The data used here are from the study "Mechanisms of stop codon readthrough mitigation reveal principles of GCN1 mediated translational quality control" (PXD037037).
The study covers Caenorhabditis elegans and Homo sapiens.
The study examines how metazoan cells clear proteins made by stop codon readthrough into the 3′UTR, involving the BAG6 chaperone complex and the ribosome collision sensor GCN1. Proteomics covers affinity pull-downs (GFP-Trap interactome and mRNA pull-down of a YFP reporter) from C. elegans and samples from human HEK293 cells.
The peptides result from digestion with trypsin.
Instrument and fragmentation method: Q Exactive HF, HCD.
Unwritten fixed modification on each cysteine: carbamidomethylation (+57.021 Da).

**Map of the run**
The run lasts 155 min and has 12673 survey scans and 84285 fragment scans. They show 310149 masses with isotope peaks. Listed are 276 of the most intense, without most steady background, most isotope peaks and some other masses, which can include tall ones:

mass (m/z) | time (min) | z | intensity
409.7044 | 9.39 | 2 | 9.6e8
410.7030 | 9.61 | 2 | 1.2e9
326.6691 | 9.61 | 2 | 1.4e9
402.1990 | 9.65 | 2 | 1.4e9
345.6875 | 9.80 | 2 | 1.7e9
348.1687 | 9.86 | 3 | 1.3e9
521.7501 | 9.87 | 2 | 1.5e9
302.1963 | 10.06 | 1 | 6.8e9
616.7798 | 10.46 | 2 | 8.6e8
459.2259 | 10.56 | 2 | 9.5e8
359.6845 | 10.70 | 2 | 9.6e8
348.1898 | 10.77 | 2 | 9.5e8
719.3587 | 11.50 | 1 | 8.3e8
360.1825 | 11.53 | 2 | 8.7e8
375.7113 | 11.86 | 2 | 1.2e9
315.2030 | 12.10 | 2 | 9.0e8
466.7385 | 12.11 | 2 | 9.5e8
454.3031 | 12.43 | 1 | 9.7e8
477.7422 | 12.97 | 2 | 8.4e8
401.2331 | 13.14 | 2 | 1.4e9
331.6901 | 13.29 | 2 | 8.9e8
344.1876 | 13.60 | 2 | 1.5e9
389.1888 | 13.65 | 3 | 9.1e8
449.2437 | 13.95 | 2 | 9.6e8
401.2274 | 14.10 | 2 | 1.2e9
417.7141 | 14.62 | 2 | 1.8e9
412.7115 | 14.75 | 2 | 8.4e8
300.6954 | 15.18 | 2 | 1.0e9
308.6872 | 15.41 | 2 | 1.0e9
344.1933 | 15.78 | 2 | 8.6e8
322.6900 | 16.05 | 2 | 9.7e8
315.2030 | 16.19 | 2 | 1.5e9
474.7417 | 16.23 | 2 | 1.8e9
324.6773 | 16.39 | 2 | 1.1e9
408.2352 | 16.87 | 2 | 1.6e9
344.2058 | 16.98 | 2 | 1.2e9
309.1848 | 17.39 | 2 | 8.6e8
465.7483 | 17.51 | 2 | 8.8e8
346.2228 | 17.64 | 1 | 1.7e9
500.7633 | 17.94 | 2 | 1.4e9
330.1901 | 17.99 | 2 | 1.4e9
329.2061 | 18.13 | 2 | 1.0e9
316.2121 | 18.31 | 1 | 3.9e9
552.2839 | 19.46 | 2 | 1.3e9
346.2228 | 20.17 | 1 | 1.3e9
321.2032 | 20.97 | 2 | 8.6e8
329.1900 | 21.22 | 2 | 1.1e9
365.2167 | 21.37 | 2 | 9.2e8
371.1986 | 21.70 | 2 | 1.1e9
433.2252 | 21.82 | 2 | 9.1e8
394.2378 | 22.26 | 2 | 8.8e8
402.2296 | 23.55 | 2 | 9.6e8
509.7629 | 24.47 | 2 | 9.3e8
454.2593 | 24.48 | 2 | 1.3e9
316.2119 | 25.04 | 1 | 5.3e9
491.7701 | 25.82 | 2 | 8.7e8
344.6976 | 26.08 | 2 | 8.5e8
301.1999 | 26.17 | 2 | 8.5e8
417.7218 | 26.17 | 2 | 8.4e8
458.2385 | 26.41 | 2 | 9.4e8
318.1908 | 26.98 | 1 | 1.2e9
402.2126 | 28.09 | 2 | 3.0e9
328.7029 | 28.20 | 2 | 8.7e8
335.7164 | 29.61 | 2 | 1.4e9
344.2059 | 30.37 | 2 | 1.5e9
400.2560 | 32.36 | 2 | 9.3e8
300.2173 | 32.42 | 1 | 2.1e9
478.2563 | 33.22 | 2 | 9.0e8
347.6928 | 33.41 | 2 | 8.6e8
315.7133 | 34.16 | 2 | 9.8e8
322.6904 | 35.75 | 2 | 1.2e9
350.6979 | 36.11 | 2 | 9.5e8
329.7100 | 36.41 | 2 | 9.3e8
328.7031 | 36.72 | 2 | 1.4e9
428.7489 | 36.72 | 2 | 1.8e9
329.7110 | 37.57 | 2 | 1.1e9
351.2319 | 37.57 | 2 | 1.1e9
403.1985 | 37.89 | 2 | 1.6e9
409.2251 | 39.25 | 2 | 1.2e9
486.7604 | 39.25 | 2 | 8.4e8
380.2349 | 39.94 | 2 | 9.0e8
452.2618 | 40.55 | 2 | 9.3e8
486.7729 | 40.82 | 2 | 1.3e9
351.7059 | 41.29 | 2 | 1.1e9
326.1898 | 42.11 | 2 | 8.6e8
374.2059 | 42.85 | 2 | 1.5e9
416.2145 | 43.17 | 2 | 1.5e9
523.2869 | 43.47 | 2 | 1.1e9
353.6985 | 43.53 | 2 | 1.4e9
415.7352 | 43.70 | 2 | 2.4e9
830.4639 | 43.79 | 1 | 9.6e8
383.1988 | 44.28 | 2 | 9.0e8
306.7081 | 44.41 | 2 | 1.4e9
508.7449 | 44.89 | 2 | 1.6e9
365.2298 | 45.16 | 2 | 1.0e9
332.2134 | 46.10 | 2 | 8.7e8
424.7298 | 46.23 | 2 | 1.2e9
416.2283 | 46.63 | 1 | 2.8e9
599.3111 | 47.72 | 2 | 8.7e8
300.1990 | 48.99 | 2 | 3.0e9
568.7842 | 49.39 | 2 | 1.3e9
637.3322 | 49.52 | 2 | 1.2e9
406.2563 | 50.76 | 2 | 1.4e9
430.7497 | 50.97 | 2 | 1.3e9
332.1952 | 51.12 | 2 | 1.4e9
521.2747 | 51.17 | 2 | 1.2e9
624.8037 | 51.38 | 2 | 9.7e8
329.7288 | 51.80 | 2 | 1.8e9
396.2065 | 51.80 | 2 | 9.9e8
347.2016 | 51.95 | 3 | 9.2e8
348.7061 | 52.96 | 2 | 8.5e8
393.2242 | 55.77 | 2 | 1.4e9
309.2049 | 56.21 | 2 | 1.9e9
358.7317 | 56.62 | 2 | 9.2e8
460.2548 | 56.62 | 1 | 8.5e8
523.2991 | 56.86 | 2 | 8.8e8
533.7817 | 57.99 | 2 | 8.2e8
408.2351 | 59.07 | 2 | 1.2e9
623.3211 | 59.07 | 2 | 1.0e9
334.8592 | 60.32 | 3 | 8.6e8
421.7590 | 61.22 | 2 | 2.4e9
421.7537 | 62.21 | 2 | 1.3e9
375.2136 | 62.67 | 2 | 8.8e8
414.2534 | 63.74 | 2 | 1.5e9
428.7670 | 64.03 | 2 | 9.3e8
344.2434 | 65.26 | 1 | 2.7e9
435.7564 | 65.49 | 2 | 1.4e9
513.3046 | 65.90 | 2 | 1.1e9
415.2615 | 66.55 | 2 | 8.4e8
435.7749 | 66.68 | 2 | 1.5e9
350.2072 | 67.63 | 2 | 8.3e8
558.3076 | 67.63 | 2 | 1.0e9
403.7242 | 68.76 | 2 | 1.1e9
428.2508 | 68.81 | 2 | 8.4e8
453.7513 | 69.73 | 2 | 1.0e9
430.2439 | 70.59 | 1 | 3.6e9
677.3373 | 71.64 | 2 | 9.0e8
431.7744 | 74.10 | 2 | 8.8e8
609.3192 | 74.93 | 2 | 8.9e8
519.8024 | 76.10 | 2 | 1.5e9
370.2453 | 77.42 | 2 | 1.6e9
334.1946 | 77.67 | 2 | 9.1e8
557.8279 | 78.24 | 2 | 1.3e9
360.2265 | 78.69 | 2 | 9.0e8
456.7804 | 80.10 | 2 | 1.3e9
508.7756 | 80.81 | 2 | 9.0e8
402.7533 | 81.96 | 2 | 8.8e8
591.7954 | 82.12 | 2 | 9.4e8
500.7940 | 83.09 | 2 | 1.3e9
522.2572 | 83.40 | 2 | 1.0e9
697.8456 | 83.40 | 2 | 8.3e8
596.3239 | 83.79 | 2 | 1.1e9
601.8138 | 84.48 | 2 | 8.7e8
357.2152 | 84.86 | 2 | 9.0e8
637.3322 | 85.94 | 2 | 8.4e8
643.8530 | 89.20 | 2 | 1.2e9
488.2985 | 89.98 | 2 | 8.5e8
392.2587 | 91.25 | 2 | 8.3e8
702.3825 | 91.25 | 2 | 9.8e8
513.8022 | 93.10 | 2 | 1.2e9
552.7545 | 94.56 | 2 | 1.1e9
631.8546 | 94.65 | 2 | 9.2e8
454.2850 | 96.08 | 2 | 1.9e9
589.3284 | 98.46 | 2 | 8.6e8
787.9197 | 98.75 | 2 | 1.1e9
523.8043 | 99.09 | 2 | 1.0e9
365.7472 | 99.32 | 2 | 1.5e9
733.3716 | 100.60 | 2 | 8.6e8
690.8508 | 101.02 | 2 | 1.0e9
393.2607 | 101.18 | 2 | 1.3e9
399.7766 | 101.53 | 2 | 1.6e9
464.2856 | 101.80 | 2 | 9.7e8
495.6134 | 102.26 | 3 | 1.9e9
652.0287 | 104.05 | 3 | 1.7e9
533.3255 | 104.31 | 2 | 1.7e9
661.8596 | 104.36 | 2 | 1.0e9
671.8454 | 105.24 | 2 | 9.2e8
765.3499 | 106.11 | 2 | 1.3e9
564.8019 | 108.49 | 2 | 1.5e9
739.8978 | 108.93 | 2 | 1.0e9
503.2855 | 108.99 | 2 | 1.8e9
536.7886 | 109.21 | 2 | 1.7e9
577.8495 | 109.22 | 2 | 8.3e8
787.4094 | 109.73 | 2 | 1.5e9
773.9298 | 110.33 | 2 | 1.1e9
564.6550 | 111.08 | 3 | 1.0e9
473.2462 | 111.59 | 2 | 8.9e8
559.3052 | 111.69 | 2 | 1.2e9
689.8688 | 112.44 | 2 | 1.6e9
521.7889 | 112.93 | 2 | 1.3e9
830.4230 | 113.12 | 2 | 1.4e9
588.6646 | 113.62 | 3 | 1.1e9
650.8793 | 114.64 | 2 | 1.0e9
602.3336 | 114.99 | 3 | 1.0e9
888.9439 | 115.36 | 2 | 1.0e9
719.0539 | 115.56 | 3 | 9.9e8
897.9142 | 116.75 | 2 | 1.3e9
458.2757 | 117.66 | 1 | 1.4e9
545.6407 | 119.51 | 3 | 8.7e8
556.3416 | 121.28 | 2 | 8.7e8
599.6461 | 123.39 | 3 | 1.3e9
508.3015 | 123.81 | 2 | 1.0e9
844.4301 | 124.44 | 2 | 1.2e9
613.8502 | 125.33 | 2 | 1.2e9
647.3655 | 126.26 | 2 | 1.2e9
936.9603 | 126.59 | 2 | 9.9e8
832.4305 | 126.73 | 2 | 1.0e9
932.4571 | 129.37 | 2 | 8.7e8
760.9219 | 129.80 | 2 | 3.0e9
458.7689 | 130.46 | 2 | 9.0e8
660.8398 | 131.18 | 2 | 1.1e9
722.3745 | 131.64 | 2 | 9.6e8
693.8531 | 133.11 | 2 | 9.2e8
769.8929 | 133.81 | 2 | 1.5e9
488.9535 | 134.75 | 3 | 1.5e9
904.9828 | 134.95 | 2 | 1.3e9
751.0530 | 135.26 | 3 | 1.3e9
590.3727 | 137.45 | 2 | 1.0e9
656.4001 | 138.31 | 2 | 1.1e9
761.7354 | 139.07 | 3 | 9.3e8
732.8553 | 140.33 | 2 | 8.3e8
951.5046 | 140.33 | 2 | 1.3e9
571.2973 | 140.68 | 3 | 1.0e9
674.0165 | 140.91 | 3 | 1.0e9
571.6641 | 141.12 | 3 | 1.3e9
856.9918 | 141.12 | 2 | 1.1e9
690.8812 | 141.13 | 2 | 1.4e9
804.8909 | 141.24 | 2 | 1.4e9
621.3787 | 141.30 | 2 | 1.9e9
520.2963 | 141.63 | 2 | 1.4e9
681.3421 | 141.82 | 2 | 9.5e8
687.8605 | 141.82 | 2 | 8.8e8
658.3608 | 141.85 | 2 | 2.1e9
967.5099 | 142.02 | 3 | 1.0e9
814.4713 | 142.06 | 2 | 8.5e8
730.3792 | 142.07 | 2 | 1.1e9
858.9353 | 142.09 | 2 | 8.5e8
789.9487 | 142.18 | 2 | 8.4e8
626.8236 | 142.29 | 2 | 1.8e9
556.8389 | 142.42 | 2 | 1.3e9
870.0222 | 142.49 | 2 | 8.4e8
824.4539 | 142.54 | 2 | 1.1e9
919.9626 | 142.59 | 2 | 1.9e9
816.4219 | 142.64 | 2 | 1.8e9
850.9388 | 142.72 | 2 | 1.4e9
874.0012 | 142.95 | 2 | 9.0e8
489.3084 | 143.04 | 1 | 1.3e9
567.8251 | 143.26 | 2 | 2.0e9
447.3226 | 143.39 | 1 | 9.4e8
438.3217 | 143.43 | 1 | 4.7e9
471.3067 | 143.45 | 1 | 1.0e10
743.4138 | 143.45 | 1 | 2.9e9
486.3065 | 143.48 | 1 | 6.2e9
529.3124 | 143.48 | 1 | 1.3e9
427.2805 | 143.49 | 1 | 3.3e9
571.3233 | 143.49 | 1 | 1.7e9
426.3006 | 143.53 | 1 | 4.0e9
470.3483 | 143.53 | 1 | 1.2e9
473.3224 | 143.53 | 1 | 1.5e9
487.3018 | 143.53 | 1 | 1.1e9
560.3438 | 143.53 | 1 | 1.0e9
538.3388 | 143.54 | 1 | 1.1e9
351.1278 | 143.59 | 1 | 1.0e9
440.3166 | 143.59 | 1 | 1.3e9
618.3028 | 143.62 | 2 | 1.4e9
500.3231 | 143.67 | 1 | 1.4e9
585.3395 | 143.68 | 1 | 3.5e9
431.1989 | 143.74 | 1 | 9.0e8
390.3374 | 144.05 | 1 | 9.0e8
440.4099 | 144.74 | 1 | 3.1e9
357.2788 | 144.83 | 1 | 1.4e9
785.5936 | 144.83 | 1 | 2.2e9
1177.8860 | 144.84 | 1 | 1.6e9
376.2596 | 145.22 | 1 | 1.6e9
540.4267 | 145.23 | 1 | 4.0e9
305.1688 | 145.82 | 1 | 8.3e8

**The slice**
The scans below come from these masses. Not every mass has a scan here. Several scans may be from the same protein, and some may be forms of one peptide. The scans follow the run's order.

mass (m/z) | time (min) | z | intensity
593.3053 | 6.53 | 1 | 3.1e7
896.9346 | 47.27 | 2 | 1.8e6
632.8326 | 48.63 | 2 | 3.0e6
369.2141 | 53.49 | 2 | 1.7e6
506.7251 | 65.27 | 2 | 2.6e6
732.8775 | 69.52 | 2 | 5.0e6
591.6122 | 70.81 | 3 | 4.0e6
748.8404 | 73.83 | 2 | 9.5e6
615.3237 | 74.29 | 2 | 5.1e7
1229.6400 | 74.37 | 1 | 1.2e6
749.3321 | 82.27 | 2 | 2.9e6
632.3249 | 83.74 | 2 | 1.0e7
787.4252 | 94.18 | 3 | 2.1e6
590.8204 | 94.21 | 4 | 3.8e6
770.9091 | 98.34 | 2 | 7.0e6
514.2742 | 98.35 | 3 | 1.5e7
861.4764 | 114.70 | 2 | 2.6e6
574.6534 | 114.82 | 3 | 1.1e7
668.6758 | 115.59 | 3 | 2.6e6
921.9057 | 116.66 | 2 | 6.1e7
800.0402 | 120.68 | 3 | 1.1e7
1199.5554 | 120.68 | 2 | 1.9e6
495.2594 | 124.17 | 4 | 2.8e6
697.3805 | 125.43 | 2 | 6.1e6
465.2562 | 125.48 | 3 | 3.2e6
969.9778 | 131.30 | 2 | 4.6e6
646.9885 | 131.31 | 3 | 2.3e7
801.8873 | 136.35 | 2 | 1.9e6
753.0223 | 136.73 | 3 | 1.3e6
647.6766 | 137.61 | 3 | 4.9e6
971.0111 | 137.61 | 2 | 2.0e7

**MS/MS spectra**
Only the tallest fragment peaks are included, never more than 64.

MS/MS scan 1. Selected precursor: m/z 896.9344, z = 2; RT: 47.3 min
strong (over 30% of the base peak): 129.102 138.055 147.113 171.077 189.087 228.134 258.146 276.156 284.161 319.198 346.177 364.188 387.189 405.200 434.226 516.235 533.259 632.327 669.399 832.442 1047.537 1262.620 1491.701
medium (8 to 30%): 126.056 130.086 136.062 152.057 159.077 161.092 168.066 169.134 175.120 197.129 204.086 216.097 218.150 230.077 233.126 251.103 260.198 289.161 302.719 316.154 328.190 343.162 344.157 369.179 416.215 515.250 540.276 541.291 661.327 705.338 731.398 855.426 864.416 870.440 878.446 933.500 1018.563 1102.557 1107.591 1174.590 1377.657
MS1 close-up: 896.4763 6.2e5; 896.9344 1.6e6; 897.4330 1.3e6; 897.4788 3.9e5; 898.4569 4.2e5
Ion assignments: y1-H2O (129.102) | y1-NH3 (130.086) | y1 (147.113) | a2 (161.092) | b2-H2O (171.077) | b2 (189.087) | SQ internal (216.097) | LN internal (228.134) | ND internal (230.077) | y2-H2O (258.146) | y2 (276.156) | b3-H2O (284.161) | LND internal (343.162) | QNT internal (344.157) | y3-H2O (387.189) | y3 (405.200) | b4 (416.215) | y4-H2O (515.250) | y4-NH3 (516.235) | y4 (533.259) | y5 (632.327) | y6 (731.398) | y7 (832.442) | y8 (933.500) | y9 (1047.537) | y11 (1262.620) | y12 (1377.657) | y13 (1491.701)
Proposed peptide: STLNDSQNTTVVQEEK - 99%

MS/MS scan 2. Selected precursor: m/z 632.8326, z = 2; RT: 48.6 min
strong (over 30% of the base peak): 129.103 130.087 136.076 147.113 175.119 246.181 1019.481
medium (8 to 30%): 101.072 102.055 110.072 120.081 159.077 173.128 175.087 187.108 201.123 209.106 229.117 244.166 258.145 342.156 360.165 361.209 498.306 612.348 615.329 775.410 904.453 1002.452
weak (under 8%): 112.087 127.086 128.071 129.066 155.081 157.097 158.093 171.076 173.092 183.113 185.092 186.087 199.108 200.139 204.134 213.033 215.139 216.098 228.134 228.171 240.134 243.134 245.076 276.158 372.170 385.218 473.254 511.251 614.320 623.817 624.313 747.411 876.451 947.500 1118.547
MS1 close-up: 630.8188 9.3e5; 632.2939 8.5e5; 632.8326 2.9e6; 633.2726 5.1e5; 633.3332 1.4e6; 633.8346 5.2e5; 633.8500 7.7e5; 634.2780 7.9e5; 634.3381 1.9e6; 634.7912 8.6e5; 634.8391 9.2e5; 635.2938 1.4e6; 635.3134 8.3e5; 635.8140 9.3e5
Ion assignments: immonium E (102.055) | immonium R-NH3 (112.087) | y1-H2O (129.103) | y1-NH3 (130.087) | immonium Y (136.076) | y1 (147.113) | LN-CO internal (200.139) | EV-CO internal (201.123) | LN internal (228.134) | y2-H2O (228.171) | EV internal (229.117) | ED internal (245.076) | y2 (246.181) | y3 (361.209) | b3 (385.218) | b4 (498.306) | b5 (612.348) | prec-NH3(2+) (624.313) | a6 (747.411) | b6 (775.410) | b7 (904.453) | b8-NH3 (1002.452) | b8 (1019.481) | b9 (1118.547)
Proposed peptide: REVLNYEDVK - 99%

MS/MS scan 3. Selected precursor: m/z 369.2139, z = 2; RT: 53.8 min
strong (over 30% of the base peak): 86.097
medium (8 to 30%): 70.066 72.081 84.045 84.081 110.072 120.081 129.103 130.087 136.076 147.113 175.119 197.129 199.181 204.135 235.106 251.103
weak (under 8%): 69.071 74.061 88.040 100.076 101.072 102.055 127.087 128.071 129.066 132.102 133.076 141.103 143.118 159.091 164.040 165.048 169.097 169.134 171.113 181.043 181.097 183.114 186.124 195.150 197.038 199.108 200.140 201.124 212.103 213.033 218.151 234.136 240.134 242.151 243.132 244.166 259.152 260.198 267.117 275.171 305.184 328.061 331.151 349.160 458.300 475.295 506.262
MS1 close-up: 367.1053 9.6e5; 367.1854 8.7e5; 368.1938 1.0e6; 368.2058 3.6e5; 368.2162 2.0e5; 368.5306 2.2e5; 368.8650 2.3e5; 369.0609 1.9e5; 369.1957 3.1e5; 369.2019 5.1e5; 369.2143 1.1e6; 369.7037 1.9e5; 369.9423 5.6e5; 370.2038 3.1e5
Ion assignments: no assignments
Proposed peptide: no reliable match

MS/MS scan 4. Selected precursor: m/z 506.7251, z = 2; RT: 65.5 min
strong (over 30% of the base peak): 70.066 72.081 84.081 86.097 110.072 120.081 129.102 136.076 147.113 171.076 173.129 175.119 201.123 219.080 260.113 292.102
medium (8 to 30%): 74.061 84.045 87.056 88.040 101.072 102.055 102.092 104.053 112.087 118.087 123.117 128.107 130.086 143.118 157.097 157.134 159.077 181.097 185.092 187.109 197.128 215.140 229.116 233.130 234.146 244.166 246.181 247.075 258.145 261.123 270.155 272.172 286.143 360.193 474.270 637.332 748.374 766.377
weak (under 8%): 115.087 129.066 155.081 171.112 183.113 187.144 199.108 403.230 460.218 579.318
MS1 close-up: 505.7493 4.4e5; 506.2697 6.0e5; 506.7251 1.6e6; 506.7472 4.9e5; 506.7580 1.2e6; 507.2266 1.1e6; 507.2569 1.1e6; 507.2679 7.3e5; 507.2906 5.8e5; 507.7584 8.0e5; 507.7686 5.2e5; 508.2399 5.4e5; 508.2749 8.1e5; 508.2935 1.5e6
Ion assignments: immonium E-H2O (84.045) | immonium L/I (86.097) | a1 (88.040) | immonium E (102.055) | immonium M (104.053) | immonium R-NH3 (112.087) | immonium Y (136.076) | y1 (175.119) | a2 (219.080) | b2 (247.075) | y3 (403.230) | y4 (474.270) | y5 (637.332) | y6-H2O (748.374) | y6 (766.377)
Proposed peptide: DMEYALDR - 98%

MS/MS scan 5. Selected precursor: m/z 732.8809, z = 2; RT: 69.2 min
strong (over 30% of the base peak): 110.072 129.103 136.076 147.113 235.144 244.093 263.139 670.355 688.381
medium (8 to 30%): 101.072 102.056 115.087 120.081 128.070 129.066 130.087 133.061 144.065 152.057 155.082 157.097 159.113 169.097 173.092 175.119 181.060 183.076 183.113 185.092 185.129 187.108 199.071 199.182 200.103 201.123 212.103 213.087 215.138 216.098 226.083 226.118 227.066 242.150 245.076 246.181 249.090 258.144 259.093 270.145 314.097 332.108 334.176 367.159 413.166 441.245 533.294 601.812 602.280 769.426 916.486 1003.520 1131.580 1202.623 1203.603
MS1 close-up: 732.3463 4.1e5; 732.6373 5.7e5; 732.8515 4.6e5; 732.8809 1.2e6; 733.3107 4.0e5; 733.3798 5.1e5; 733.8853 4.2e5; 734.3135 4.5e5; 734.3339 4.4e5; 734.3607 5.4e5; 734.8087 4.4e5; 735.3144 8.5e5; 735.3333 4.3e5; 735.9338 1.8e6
Ion assignments: immonium Q (101.072) | immonium E (102.056) | immonium H (110.072) | immonium F (120.081) | y1-H2O (129.103) | y1-NH3 (130.087) | immonium Y (136.076) | y1 (147.113) | SL-H2O internal (183.113) | AQ internal (200.103) | SL internal (201.123) | QS internal (216.098) | a2 (235.144) | b2 (263.139) | b3 (334.176) | y5 (533.294) | y11(2+) (601.812) | y6 (670.355) | y7 (769.426) | y8 (916.486) | y9 (1003.520) | y10 (1131.580) | y11 (1202.623)
Proposed peptide: YVAQSFVHGESLK - 99%

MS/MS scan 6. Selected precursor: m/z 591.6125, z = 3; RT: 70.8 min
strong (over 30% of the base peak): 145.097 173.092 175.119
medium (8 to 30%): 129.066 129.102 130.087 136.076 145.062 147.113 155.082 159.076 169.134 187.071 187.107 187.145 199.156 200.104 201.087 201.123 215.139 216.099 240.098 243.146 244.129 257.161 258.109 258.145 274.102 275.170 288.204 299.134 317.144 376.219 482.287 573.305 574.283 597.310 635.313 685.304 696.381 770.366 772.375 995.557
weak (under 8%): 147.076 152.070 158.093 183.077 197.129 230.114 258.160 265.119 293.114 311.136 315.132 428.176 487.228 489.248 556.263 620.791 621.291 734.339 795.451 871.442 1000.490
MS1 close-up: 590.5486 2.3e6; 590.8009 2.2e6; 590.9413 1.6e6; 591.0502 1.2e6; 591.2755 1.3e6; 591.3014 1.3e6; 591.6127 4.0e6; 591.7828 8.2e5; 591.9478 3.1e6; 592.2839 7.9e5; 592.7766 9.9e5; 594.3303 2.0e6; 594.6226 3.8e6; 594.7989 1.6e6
Ion assignments: a2 (145.097) | b2-H2O (155.082) | y1-NH3 (158.093) | b2 (173.092) | y1 (175.119) | ASG internal (216.099) | SGE internal (274.102) | y2 (288.204) | b4-H2O (299.134) | GEQ internal (315.132) | b4 (317.144) | b5-H2O (428.176) | y3-NH3 (489.248) | y8-NH3(2+) (556.263) | y4 (635.313) | y5 (772.375) | y6 (871.442) | y7 (1000.490)
Proposed peptide: TASGEQAQEVHEW(diox)IR - 90%

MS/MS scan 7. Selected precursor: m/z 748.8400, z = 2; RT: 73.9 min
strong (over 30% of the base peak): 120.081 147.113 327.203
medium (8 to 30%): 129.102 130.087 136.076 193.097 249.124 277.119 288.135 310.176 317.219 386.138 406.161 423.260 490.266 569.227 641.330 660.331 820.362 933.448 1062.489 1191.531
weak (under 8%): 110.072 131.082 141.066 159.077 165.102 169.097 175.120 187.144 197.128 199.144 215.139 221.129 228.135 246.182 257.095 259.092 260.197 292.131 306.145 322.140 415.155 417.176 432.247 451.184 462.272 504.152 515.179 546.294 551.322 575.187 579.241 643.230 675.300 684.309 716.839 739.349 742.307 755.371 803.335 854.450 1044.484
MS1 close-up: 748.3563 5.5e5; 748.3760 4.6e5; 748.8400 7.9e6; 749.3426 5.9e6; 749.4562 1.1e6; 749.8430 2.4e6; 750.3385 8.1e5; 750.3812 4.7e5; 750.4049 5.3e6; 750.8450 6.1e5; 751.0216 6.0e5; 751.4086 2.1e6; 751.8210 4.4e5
Ion assignments: immonium F (120.081) | y1-H2O (129.102) | y1-NH3 (130.087) | a2 (131.082) | b2-H2O (141.066) | y1 (147.113) | b2 (159.077) | TF-CO internal (221.129) | y2 (246.182) | TF internal (249.124) | EE internal (259.092) | FE internal (277.119) | b3-H2O (288.135) | b3 (306.145) | y3 (317.219) | FEE internal (406.161) | NNDA internal (415.155) | b4-H2O (417.176) | y4 (432.247) | CNND internal (504.152) | y5 (546.294) | y6 (660.331) | y7-NH3 (803.335) | y7 (820.362) | y8 (933.448) | y9-H2O (1044.484) | y9 (1062.489) | y10 (1191.531)
Proposed peptide: GTFEELCNNDAVK - 99%

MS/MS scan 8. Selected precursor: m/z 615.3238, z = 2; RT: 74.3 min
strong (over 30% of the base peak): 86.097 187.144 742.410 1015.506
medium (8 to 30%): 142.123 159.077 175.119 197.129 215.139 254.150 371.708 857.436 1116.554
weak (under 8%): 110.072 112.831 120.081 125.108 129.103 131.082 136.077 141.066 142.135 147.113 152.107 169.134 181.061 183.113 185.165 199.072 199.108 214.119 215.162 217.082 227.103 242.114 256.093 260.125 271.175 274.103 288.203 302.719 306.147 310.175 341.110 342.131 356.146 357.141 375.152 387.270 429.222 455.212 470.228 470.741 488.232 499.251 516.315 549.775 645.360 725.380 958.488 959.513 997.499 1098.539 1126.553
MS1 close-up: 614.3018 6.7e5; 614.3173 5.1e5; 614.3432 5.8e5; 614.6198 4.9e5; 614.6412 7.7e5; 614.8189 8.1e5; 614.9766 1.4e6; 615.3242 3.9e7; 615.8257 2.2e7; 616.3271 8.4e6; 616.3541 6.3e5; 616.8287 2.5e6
Ion assignments: immonium L/I (86.097) | TG-CO internal (131.082) | TG-H2O internal (141.066) | TG internal (159.077) | y1 (175.119) | a2 (187.144) | b2-H2O (197.129) | TD-H2O internal (199.072) | PE-CO internal (199.108) | b2 (215.139) | TD internal (217.082) | PE internal (227.103) | TGT-H2O internal (242.114) | b3-H2O (254.150) | GTD-H2O internal (256.093) | TGT internal (260.125) | y2-NH3 (271.175) | GTD internal (274.103) | y2 (288.203) | DPE internal (342.131) | PEE internal (356.146) | y6(2+) (371.708) | TGTD internal (375.152) | y3 (387.270) | y7(2+) (429.222) | PEEV internal (455.212) | b5-H2O (470.228) | y8-H2O(2+) (470.741) | b5 (488.232) | y9-H2O(2+) (499.251) | y4 (516.315) | y10-H2O(2+) (549.775) | y5 (645.360) | y6-NH3 (725.380) | y6 (742.410) | y7 (857.436) | y8 (958.488) | y9-H2O (997.499) | y9 (1015.506) | y10-H2O (1098.539) | y10 (1116.554)
Proposed peptide: LTGTDPEEVIR - 99%

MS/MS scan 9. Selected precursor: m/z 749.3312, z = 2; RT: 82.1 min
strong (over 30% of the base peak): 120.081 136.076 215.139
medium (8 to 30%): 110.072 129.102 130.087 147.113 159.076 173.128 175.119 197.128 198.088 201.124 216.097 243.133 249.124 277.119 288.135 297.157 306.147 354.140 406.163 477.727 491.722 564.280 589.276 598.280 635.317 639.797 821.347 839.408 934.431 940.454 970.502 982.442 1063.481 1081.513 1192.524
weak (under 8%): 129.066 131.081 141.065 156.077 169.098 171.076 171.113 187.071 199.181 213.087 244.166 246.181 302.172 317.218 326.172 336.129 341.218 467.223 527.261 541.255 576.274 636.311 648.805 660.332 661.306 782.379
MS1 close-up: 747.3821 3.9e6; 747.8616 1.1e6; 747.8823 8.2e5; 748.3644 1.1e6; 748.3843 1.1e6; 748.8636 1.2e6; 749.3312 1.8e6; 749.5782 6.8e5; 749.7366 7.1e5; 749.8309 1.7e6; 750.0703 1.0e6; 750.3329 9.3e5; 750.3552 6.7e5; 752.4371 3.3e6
Compared with scan 7, the neutral mass is about 0.98 Da heavier. Recurring here: that scan's b2, b3, y1, y2 and y3. Shifted by that mass: that scan's y7 to 821.347, y8 to 934.431, y9 to 1063.481, y10 to 1192.524.
Ion assignments: immonium F (120.081) | y1-H2O (129.102) | y1-NH3 (130.087) | a2 (131.081) | b2-H2O (141.065) | y1 (147.113) | b2 (159.076) | y2 (246.181) | b3-H2O (288.135) | b3 (306.147) | y3 (317.218) | FEE internal (406.163) | y7 (821.347) | y8 (934.431) | y9 (1063.481) | y10 (1192.524)
Proposed peptide: GTFEELCN(deam)NDAVK - 55%; else GTFEELCNN(deam)DAVK - 45%

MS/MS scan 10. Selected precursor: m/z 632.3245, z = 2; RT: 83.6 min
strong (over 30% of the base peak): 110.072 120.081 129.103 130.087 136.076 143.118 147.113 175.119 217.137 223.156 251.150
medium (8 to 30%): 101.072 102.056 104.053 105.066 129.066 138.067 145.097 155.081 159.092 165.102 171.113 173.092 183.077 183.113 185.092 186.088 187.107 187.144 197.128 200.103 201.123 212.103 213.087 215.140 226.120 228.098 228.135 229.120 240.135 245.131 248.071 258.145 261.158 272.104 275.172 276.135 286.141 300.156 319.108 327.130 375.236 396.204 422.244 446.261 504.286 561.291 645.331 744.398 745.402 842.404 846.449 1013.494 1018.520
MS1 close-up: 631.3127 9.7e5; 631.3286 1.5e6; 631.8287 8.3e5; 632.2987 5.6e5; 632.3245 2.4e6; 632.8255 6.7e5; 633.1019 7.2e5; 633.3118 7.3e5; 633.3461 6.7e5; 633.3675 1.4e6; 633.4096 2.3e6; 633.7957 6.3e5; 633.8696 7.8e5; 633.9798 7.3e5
Ion assignments: immonium Q (101.072) | immonium E (102.056) | immonium H (110.072) | immonium F (120.081) | y1-H2O (129.103) | y1-NH3 (130.087) | immonium Y (136.076) | y1 (147.113) | a2 (223.156) | b2 (251.150) | y2-NH3 (258.145) | y2 (275.172) | LAD internal (300.156) | b3-H2O (396.204) | y3 (422.244) | b7 (842.404) | y8 (1013.494)
Proposed peptide: HLYELADFQK - 90%

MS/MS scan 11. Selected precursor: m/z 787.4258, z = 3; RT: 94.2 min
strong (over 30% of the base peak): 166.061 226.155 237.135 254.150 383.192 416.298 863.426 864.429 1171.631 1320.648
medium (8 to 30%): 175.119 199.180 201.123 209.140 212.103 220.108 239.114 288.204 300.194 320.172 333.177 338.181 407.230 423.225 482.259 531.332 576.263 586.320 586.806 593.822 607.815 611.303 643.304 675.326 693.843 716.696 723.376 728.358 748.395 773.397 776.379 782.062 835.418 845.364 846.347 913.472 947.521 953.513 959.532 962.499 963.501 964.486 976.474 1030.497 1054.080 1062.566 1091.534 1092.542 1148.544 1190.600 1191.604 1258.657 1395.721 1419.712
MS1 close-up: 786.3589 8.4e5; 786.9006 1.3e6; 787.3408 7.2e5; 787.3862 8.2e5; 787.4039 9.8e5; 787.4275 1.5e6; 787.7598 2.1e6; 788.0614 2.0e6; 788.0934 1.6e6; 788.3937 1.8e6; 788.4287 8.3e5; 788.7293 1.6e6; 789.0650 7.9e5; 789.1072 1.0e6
Ion assignments: a2 (209.140) | b2 (237.135) | b3-H2O (320.172) | b3 (338.181) | y3 (416.298) | y10(2+) (586.320) | b11-NH3(2+) (586.806) | b9-H2O (947.521) | y17-H2O(2+) (953.513) | y17(2+) (962.499) | y19(2+) (1062.566) | y10 (1171.631) | y11 (1258.657) | y12 (1395.721)
Proposed peptide: VHTVVISTQHSPDISLDDLRK - 90%

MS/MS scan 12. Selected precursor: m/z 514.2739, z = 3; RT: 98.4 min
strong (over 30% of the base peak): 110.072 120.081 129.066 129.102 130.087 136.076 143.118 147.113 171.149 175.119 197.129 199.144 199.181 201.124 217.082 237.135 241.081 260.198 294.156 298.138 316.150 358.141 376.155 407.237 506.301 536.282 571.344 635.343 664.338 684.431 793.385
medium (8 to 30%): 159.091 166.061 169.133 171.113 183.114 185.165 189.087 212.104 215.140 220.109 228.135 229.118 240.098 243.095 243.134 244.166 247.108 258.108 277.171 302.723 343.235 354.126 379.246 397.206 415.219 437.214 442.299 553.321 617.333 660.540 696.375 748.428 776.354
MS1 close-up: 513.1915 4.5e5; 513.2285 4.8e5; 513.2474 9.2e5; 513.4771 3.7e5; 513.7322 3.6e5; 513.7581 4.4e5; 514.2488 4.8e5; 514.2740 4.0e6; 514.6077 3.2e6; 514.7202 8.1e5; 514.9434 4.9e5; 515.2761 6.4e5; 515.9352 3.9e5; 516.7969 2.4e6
Ion assignments: immonium H (110.072) | y1-H2O (129.102) | y1-NH3 (130.087) | y1 (147.113) | b2 (237.135) | y2 (260.198) | b3 (294.156) | y3-CH4SO (343.235) | EVM(ox)-H2O internal (358.141) | EVM(ox) internal (376.155) | a4 (379.246) | b4 (407.237) | HGLE internal (437.214) | y4-CH4SO (442.299) | y4 (506.301) | b5 (536.282) | y5-CH4SO (571.344) | y5-H2O (617.333) | y5 (635.343) | b6 (664.338) | y6-CH4SO (684.431) | y6 (748.428) | b7-NH3 (776.354) | b7 (793.385)
Proposed peptide: VHGLEQEIEVM(ox)LK - 99%

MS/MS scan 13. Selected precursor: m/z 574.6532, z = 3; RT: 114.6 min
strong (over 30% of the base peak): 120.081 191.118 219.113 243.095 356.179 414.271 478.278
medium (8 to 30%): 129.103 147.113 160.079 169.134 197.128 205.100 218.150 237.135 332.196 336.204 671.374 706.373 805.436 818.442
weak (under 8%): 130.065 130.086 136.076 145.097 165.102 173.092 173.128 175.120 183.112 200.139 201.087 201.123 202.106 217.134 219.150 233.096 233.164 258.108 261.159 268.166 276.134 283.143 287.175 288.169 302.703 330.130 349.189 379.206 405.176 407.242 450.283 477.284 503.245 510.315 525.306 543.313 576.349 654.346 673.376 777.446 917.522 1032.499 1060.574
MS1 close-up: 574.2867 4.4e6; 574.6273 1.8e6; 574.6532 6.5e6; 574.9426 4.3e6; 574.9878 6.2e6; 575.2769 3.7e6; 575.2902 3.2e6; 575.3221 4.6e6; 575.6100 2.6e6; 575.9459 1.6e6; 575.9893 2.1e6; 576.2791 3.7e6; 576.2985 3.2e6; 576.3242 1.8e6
Ion assignments: immonium F (120.081) | y1-H2O (129.103) | y1-NH3 (130.086) | y1 (147.113) | y2-H2O (200.139) | y2-NH3 (201.123) | y2 (218.150) | b2 (237.135) | PVA internal (268.166) | b6(2+) (288.169) | b3 (336.204) | FQE internal (405.176) | b4 (407.242) | y4 (414.271) | a5 (450.283) | b5 (478.278) | y5-H2O (525.306) | y5 (543.313) | y6-NH3 (654.346) | y6 (671.374) | b7 (706.373) | a8 (777.446) | b8 (805.436) | y7 (818.442)
Proposed peptide: VHVAAPMVVFQEPVAK - 99%

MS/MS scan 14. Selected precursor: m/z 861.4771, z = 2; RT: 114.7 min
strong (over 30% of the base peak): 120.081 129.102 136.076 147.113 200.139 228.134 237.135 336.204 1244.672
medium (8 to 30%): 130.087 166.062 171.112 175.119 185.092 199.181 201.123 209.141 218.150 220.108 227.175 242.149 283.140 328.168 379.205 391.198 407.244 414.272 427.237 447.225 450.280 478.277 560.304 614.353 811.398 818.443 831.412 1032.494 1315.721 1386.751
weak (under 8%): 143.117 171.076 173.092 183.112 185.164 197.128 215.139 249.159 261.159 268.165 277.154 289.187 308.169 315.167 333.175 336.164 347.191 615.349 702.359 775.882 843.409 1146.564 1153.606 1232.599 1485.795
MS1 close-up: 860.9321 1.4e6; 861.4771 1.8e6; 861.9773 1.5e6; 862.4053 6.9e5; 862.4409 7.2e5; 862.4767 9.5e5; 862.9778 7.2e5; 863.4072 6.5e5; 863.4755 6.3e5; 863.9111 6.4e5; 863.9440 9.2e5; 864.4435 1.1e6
The same neutral mass as scan 13, in a different charge state and at about the same time. Shared peaks include that scan's b2, b3, b4, b5, y1, y2, y4 and y7.
Ion assignments: immonium F (120.081) | y1-H2O (129.102) | y1-NH3 (130.087) | VA-CO internal (143.117) | y1 (147.113) | VA internal (171.112) | PV internal (197.128) | y2-H2O (200.139) | y2-NH3 (201.123) | a2 (209.141) | y2 (218.150) | b2 (237.135) | VAA internal (242.149) | PVA internal (268.165) | PMV internal (328.168) | b3 (336.204) | b4 (407.244) | y4 (414.272) | PMVV internal (427.237) | a5 (450.280) | b5 (478.277) | y7 (818.443) | y11 (1244.672) | y12 (1315.721) | y13 (1386.751)
Proposed peptide: VHVAAPMVVFQEPVAK - 99%

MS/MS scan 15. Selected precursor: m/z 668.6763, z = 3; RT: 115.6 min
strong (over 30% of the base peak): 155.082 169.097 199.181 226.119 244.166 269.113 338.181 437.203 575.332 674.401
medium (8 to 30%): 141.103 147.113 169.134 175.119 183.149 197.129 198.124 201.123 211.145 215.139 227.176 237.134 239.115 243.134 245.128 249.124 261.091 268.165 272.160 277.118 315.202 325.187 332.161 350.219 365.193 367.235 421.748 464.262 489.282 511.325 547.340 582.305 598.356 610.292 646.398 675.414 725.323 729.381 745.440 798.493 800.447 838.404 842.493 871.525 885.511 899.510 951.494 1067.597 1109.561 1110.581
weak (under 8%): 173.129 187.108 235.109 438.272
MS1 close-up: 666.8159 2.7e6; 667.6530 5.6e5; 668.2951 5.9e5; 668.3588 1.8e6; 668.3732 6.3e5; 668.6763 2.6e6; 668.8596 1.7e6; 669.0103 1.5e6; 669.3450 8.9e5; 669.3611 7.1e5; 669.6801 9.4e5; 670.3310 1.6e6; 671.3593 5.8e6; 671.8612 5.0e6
Ion assignments: y1 (147.113) | b2 (239.115) | y2 (244.166) | y3 (315.202) | b3 (338.181) | b6(2+) (365.193) | y5 (511.325) | b5 (582.305) | y6 (598.356) | b6 (729.381) | y9 (885.511)
Proposed peptide: THVPFFSSSESSLSPVAPK - 99%

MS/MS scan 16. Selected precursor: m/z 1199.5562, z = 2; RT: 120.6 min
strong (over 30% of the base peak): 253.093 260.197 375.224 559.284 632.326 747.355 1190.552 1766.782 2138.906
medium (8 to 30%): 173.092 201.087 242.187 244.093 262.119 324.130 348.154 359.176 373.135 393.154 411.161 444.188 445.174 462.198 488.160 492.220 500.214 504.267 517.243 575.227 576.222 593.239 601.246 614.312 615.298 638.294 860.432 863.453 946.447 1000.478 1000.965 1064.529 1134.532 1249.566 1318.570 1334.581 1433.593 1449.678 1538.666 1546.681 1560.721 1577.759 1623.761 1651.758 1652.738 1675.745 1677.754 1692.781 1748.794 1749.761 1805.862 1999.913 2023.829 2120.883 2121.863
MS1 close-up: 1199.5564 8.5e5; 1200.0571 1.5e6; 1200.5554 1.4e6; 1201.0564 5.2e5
Ion assignments: a2 (173.092) | b2 (201.087) | y2-H2O (242.187) | DQ internal (244.093) | y2 (260.197) | FN internal (262.119) | b3 (348.154) | NMI internal (359.176) | DQE internal (373.135) | y3 (375.224) | b4-H2O (444.188) | b4-NH3 (445.174) | b4 (462.198) | DQED internal (488.160) | y4 (504.267) | b5-H2O (575.227) | b5 (593.239) | y5-H2O (614.312) | y5-NH3 (615.298) | y5 (632.326) | y6 (747.355) | y7 (860.432) | y9 (1064.529) | prec-H2O(2+) (1190.552) | b11 (1334.581) | b13 (1538.666) | y13-NH3 (1560.721) | y13 (1577.759) | a14 (1623.761) | b14 (1651.758) | y14-NH3 (1675.745) | y14 (1692.781) | b15-NH3 (1749.761) | b15 (1766.782) | y15 (1805.862) | b18-H2O (2120.883) | b18-NH3 (2121.863) | b18 (2138.906)
Proposed peptide: EAFNMIDQNRDGFIDQEDLK - 99%

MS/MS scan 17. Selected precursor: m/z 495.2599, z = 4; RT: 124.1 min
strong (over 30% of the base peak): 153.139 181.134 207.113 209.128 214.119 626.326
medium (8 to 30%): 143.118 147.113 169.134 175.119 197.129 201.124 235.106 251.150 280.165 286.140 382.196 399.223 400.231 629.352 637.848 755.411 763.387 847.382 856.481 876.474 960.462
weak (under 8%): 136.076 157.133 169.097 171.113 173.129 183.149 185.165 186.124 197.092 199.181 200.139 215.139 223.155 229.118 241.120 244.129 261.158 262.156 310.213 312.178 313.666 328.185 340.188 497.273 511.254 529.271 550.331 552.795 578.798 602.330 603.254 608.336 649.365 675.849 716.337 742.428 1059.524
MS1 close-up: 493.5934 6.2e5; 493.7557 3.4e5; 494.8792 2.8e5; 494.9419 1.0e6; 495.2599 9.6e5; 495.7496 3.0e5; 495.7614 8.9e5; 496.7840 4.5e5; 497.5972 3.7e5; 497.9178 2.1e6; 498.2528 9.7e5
Ion assignments: y1 (175.119) | y2 (312.178) | y8(2+) (497.273) | b5-H2O (511.254) | y5 (629.352) | y11(2+) (675.849) | y7 (856.481)
Proposed peptide: QSLEAVEDLHNIGFLHR - 90%

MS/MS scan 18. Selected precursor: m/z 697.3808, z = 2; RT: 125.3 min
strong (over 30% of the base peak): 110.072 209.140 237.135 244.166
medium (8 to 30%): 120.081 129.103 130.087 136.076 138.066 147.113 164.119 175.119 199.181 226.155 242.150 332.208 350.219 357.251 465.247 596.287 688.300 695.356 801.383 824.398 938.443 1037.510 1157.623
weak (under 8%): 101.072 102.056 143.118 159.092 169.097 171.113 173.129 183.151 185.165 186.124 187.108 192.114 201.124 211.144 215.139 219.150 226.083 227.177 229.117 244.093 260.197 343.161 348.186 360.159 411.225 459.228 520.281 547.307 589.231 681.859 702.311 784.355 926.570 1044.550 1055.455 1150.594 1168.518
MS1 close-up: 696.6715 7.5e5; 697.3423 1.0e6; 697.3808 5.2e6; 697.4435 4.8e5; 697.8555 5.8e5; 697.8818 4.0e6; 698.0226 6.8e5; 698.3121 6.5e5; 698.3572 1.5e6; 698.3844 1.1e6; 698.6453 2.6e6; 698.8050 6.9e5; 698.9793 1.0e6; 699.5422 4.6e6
Ion assignments: immonium E (102.056) | immonium H (110.072) | y1-H2O (129.103) | y1-NH3 (130.087) | y1 (147.113) | LP-CO internal (183.151) | ID-CO internal (201.124) | a2 (209.140) | LP internal (211.144) | EN-H2O internal (226.083) | y2-H2O (226.155) | ID internal (229.117) | b2 (237.135) | EN internal (244.093) | y2 (244.166) | b3-H2O (332.208) | VEN internal (343.161) | b6(2+) (348.186) | b3 (350.219) | y3 (357.251) | IDM internal (360.159) | VIDM internal (459.228) | b4 (465.247) | b5 (596.287) | b6 (695.356) | b7 (824.398) | b8 (938.443) | b9 (1037.510) | y9 (1044.550) | b10 (1150.594) | y10 (1157.623)
Proposed peptide: HVIDMVENVLPK - 99%

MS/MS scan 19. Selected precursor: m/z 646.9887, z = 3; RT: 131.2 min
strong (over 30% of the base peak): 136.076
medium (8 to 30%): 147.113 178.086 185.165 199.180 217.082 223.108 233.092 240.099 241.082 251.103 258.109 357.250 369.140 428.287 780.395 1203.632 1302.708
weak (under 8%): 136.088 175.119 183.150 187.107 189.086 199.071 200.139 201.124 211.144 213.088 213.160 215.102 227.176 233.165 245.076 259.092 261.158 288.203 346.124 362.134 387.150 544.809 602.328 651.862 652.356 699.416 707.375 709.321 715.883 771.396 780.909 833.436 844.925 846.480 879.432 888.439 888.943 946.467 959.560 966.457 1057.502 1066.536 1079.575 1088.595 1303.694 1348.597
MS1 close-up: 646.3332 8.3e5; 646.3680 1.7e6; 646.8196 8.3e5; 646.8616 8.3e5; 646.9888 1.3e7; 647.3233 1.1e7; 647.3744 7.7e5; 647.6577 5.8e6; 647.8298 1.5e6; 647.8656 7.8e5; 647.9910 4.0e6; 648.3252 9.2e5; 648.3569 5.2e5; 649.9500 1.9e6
Ion assignments: immonium Y (136.076) | y1 (147.113) | PI-CO internal (183.150) | VD-CO internal (187.107) | SE-CO internal (189.086) | SE-H2O internal (199.071) | PI internal (211.144) | VD internal (215.102) | SE internal (217.082) | a2 (223.108) | b2-H2O (233.092) | LF-CO internal (233.165) | EQ-H2O internal (240.099) | EE-H2O internal (241.082) | DE internal (245.076) | b2 (251.103) | EQ internal (258.109) | EE internal (259.092) | LF internal (261.158) | SEE internal (346.124) | y3 (357.250) | b3-H2O (362.134) | EEQ-H2O internal (369.140) | EEQ internal (387.150) | y4 (428.287) | y9(2+) (544.809) | y10(2+) (602.328) | y11(2+) (651.862) | y6 (699.416) | y12-NH3(2+) (707.375) | y12(2+) (715.883) | y13-H2O(2+) (771.396) | y13(2+) (780.395) | y14(2+) (844.925) | y7 (846.480) | y15-H2O(2+) (879.432) | y15(2+) (888.439) | y15(2+)+i (888.943) | y8 (959.560) | y9 (1088.595) | y10 (1203.632) | y11 (1302.708)
Proposed peptide: YSEEQVDELFRDAPIK - 99%

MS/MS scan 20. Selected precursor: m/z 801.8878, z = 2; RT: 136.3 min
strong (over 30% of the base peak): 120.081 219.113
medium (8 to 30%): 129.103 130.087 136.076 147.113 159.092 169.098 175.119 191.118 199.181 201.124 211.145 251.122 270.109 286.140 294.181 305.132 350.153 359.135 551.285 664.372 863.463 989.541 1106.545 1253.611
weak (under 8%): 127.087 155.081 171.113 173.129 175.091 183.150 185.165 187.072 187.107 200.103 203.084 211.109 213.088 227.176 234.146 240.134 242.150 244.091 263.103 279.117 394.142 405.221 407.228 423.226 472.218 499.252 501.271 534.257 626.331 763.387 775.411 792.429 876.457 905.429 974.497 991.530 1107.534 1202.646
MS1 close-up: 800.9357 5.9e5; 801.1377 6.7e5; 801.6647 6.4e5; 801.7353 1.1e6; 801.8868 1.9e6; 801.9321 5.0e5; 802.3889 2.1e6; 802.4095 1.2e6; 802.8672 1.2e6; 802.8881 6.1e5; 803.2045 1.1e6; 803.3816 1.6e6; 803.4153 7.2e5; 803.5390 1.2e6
Ion assignments: immonium F (120.081) | y1-H2O (129.103) | y1-NH3 (130.087) | y1 (147.113) | AM-CO internal (175.091) | a2 (191.118) | QA internal (200.103) | AM internal (203.084) | b2 (219.113) | QI internal (242.150) | DQ internal (244.091) | MF-CO internal (251.122) | FD internal (263.103) | MF internal (279.117) | y2 (294.181) | b3 (350.153) | MFD internal (394.142) | y3-H2O (405.221) | y3 (423.226) | QIQE internal (499.252) | y4-NH3 (534.257) | y4 (551.285) | y5 (664.372) | y6-NH3 (775.411) | y6 (792.429) | y7 (863.463) | y8-NH3 (974.497) | y8 (991.530) | y9 (1106.545) | y10 (1253.611)
Proposed peptide: FAMFDQAQIQEFK - 99%

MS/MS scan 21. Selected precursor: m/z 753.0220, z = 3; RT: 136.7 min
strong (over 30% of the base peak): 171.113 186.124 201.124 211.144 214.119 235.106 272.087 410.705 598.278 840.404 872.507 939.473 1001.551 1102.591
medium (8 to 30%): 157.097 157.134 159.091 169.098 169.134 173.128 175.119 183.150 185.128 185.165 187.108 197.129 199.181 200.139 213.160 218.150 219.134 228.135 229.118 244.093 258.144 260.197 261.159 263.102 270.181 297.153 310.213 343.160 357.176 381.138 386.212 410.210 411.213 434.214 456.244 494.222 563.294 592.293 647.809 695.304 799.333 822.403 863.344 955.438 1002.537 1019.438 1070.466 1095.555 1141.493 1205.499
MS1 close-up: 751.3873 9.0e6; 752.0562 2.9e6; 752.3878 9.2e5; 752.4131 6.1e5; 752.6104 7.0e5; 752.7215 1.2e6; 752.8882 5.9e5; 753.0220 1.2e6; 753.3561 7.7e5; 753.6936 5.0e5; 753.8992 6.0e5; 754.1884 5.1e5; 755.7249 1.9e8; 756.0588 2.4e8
Ion assignments: b2 (157.097) | b8 (840.404) | y6 (863.344) | b9 (939.473) | y8-CH4SO (955.438) | y8 (1019.438) | y9-CH4SO (1070.466) | y10-CH4SO (1141.493) | y10 (1205.499)
Proposed peptide: GVM(ox)LTHANVIADGVCM(ox)DFFK - 90%

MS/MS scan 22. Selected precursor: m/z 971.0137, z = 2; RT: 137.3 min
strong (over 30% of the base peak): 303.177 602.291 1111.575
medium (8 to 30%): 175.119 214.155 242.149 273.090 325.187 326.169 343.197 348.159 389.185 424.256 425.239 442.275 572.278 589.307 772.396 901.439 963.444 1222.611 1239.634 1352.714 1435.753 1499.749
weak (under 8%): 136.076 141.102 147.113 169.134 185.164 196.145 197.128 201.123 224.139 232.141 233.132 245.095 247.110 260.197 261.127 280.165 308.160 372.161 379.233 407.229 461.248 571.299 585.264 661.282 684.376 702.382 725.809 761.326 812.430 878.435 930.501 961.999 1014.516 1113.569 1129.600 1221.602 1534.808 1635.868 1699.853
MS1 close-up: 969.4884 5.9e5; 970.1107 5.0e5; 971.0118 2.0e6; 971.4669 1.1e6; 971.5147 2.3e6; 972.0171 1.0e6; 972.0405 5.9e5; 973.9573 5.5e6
Ion assignments: y1 (175.119) | TV internal (201.123) | a2 (214.155) | b2-H2O (224.139) | y2 (232.141) | M(ox)L-CO internal (233.132) | b2 (242.149) | VM(ox) internal (247.110) | M(ox)L internal (261.127) | y3 (303.177) | b3-H2O (325.187) | b3-NH3 (326.169) | b3 (343.197) | TVM(ox) internal (348.159) | M(ox)LQ internal (389.185) | b4-H2O (424.256) | b4-NH3 (425.239) | b5-H2O (571.299) | b5-NH3 (572.278) | y6-NH3 (585.264) | b5 (589.307) | y6 (602.291) | b6-H2O (684.376) | b6 (702.382) | y8 (772.396) | b7-H2O (812.430) | y9 (901.439) | prec-H2O(2+) (961.999) | y10 (1014.516) | y11 (1111.575) | y12-NH3 (1222.611) | y12 (1239.634) | y13 (1352.714) | y14-CH4SO (1435.753) | y14 (1499.749) | y16-CH4SO (1635.868) | y16 (1699.853)
Proposed peptide: QITVM(ox)LQPLEGIPSDAGR - 99%

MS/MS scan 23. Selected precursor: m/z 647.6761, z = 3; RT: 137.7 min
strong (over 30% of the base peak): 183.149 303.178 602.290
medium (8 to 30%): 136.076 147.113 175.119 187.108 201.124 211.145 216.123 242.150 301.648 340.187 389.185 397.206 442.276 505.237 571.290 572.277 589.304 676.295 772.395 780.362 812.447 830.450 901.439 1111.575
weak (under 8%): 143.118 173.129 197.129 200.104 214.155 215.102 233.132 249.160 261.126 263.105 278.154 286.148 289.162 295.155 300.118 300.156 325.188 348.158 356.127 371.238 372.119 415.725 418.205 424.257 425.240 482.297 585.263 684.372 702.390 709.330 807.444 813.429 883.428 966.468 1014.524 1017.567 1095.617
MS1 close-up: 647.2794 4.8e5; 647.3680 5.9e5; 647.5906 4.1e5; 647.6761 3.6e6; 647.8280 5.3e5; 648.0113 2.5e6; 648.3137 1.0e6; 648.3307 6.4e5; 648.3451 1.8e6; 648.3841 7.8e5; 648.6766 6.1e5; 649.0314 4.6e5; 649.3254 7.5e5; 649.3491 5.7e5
Same neutral mass as scan 22, at another charge and at about the same time. The peaks in common include scan 22's b6, y1, y3, y6, y8, y9, y10 and y11.
Ion assignments: TV-CO internal (173.129) | y1 (175.119) | PL-CO internal (183.149) | TV internal (201.124) | PL internal (211.145) | a2 (214.155) | M(ox)L-CO internal (233.132) | b2 (242.150) | M(ox)L internal (261.126) | y3-NH3 (286.148) | PSD internal (300.118) | LEG internal (300.156) | y6(2+) (301.648) | y3 (303.178) | b3-H2O (325.188) | PLE internal (340.187) | TVM(ox) internal (348.158) | M(ox)LQ internal (389.185) | PLEG internal (397.206) | y4 (418.205) | b4-H2O (424.257) | b4-NH3 (425.240) | y5 (505.237) | b5-H2O (571.290) | b5-NH3 (572.277) | y6-NH3 (585.263) | b5 (589.304) | y6 (602.290) | b6-H2O (684.372) | b6 (702.390) | y8 (772.395) | b7 (830.450) | y9-H2O (883.428) | y9 (901.439) | y10 (1014.524) | y11 (1111.575)
Proposed peptide: QITVM(ox)LQPLEGIPSDAGR - 99%

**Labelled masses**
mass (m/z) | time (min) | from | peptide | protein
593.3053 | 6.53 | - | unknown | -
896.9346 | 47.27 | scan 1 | STLNDSQNTTVVQEEK | snx-6
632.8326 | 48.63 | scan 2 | REVLNYEDVK | ppgn-1
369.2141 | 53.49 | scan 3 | unknown | -
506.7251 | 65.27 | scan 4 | DMEYALDR | ppgn-1
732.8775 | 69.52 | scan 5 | YVAQSFVHGESLK | acs-13
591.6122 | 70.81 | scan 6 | TASGEQAQEVHEW(diox)IR | tpi-1
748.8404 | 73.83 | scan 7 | GTFEELCNNDAVK | acs-13
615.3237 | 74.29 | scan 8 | LTGTDPEEVIR | mlc-4
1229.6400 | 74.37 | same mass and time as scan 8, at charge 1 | LTGTDPEEVIR | mlc-4
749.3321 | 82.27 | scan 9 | GTFEELCN(deam)NDAVK (site uncertain) | acs-13
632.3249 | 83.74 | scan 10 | HLYELADFQK | Lipid scramblase CLPTM1L (Q95QB1)
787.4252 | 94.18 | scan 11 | VHTVVISTQHSPDISLDDLRK | sams-4 (or a close relative)
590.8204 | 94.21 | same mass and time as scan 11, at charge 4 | VHTVVISTQHSPDISLDDLRK | sams-4 (or a close relative)
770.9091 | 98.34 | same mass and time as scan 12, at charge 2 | VHGLEQEIEVM(ox)LK | vpr-1
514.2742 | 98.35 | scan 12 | VHGLEQEIEVM(ox)LK | vpr-1
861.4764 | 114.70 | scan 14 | VHVAAPMVVFQEPVAK | Lipid scramblase CLPTM1L (Q95QB1)
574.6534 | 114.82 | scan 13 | VHVAAPMVVFQEPVAK | Lipid scramblase CLPTM1L (Q95QB1)
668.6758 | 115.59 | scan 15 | THVPFFSSSESSLSPVAPK | Transmembrane protein (Q9TYT8)
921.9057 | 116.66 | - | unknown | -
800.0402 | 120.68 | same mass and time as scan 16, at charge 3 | EAFNMIDQNRDGFIDQEDLK | mlc-4
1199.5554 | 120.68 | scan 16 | EAFNMIDQNRDGFIDQEDLK | mlc-4
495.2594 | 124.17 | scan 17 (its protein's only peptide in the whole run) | QSLEAVEDLHNIGFLHR | non-specific serine/threonine protein kinase (Q23546) (rests on one peptide)
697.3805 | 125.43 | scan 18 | HVIDMVENVLPK | ppgn-1
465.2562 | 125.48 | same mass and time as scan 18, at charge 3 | HVIDMVENVLPK | ppgn-1
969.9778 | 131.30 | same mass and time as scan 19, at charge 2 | YSEEQVDELFRDAPIK | mlc-4
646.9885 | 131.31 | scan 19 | YSEEQVDELFRDAPIK | mlc-4
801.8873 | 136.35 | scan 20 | FAMFDQAQIQEFK | mlc-4
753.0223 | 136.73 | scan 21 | GVM(ox)LTHANVIADGVCM(ox)DFFK | acs-13
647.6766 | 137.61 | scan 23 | QITVM(ox)LQPLEGIPSDAGR | vpr-1
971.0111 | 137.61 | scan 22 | QITVM(ox)LQPLEGIPSDAGR | vpr-1

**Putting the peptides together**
- Scans 2, 4 and 18: 3 peptides of AAA+ ATPase domain-containing protein (ppgn-1, G5EDB6). These scans cover residues 525-532, 712-721 and 733-744 of its 747 residues.
- Scans 5, 7, 9 and 21: 3 peptides of Long-chain-fatty-acid--CoA ligase (acs-13, Q9N302). These scans cover residues 308-327, 604-616 and 641-653 of its 719 residues.
- Scans 8, 16, 19 and 20: 4 peptides of Myosin regulatory light chain (mlc-4, Q09510). These scans cover residues 21-53, 94-104 and 134-149 of its 172 residues.
- Scans 10, 13 and 14: 2 peptides of Lipid scramblase CLPTM1L (CELE_T13H5.8, Q95QB1). These scans cover residues 128-143 and 229-238 of its 566 residues.
- Scans 12, 22 and 23: 2 peptides of Major sperm protein (vpr-1, O44782). These scans cover residues 68-85 and 191-203 of its 245 residues.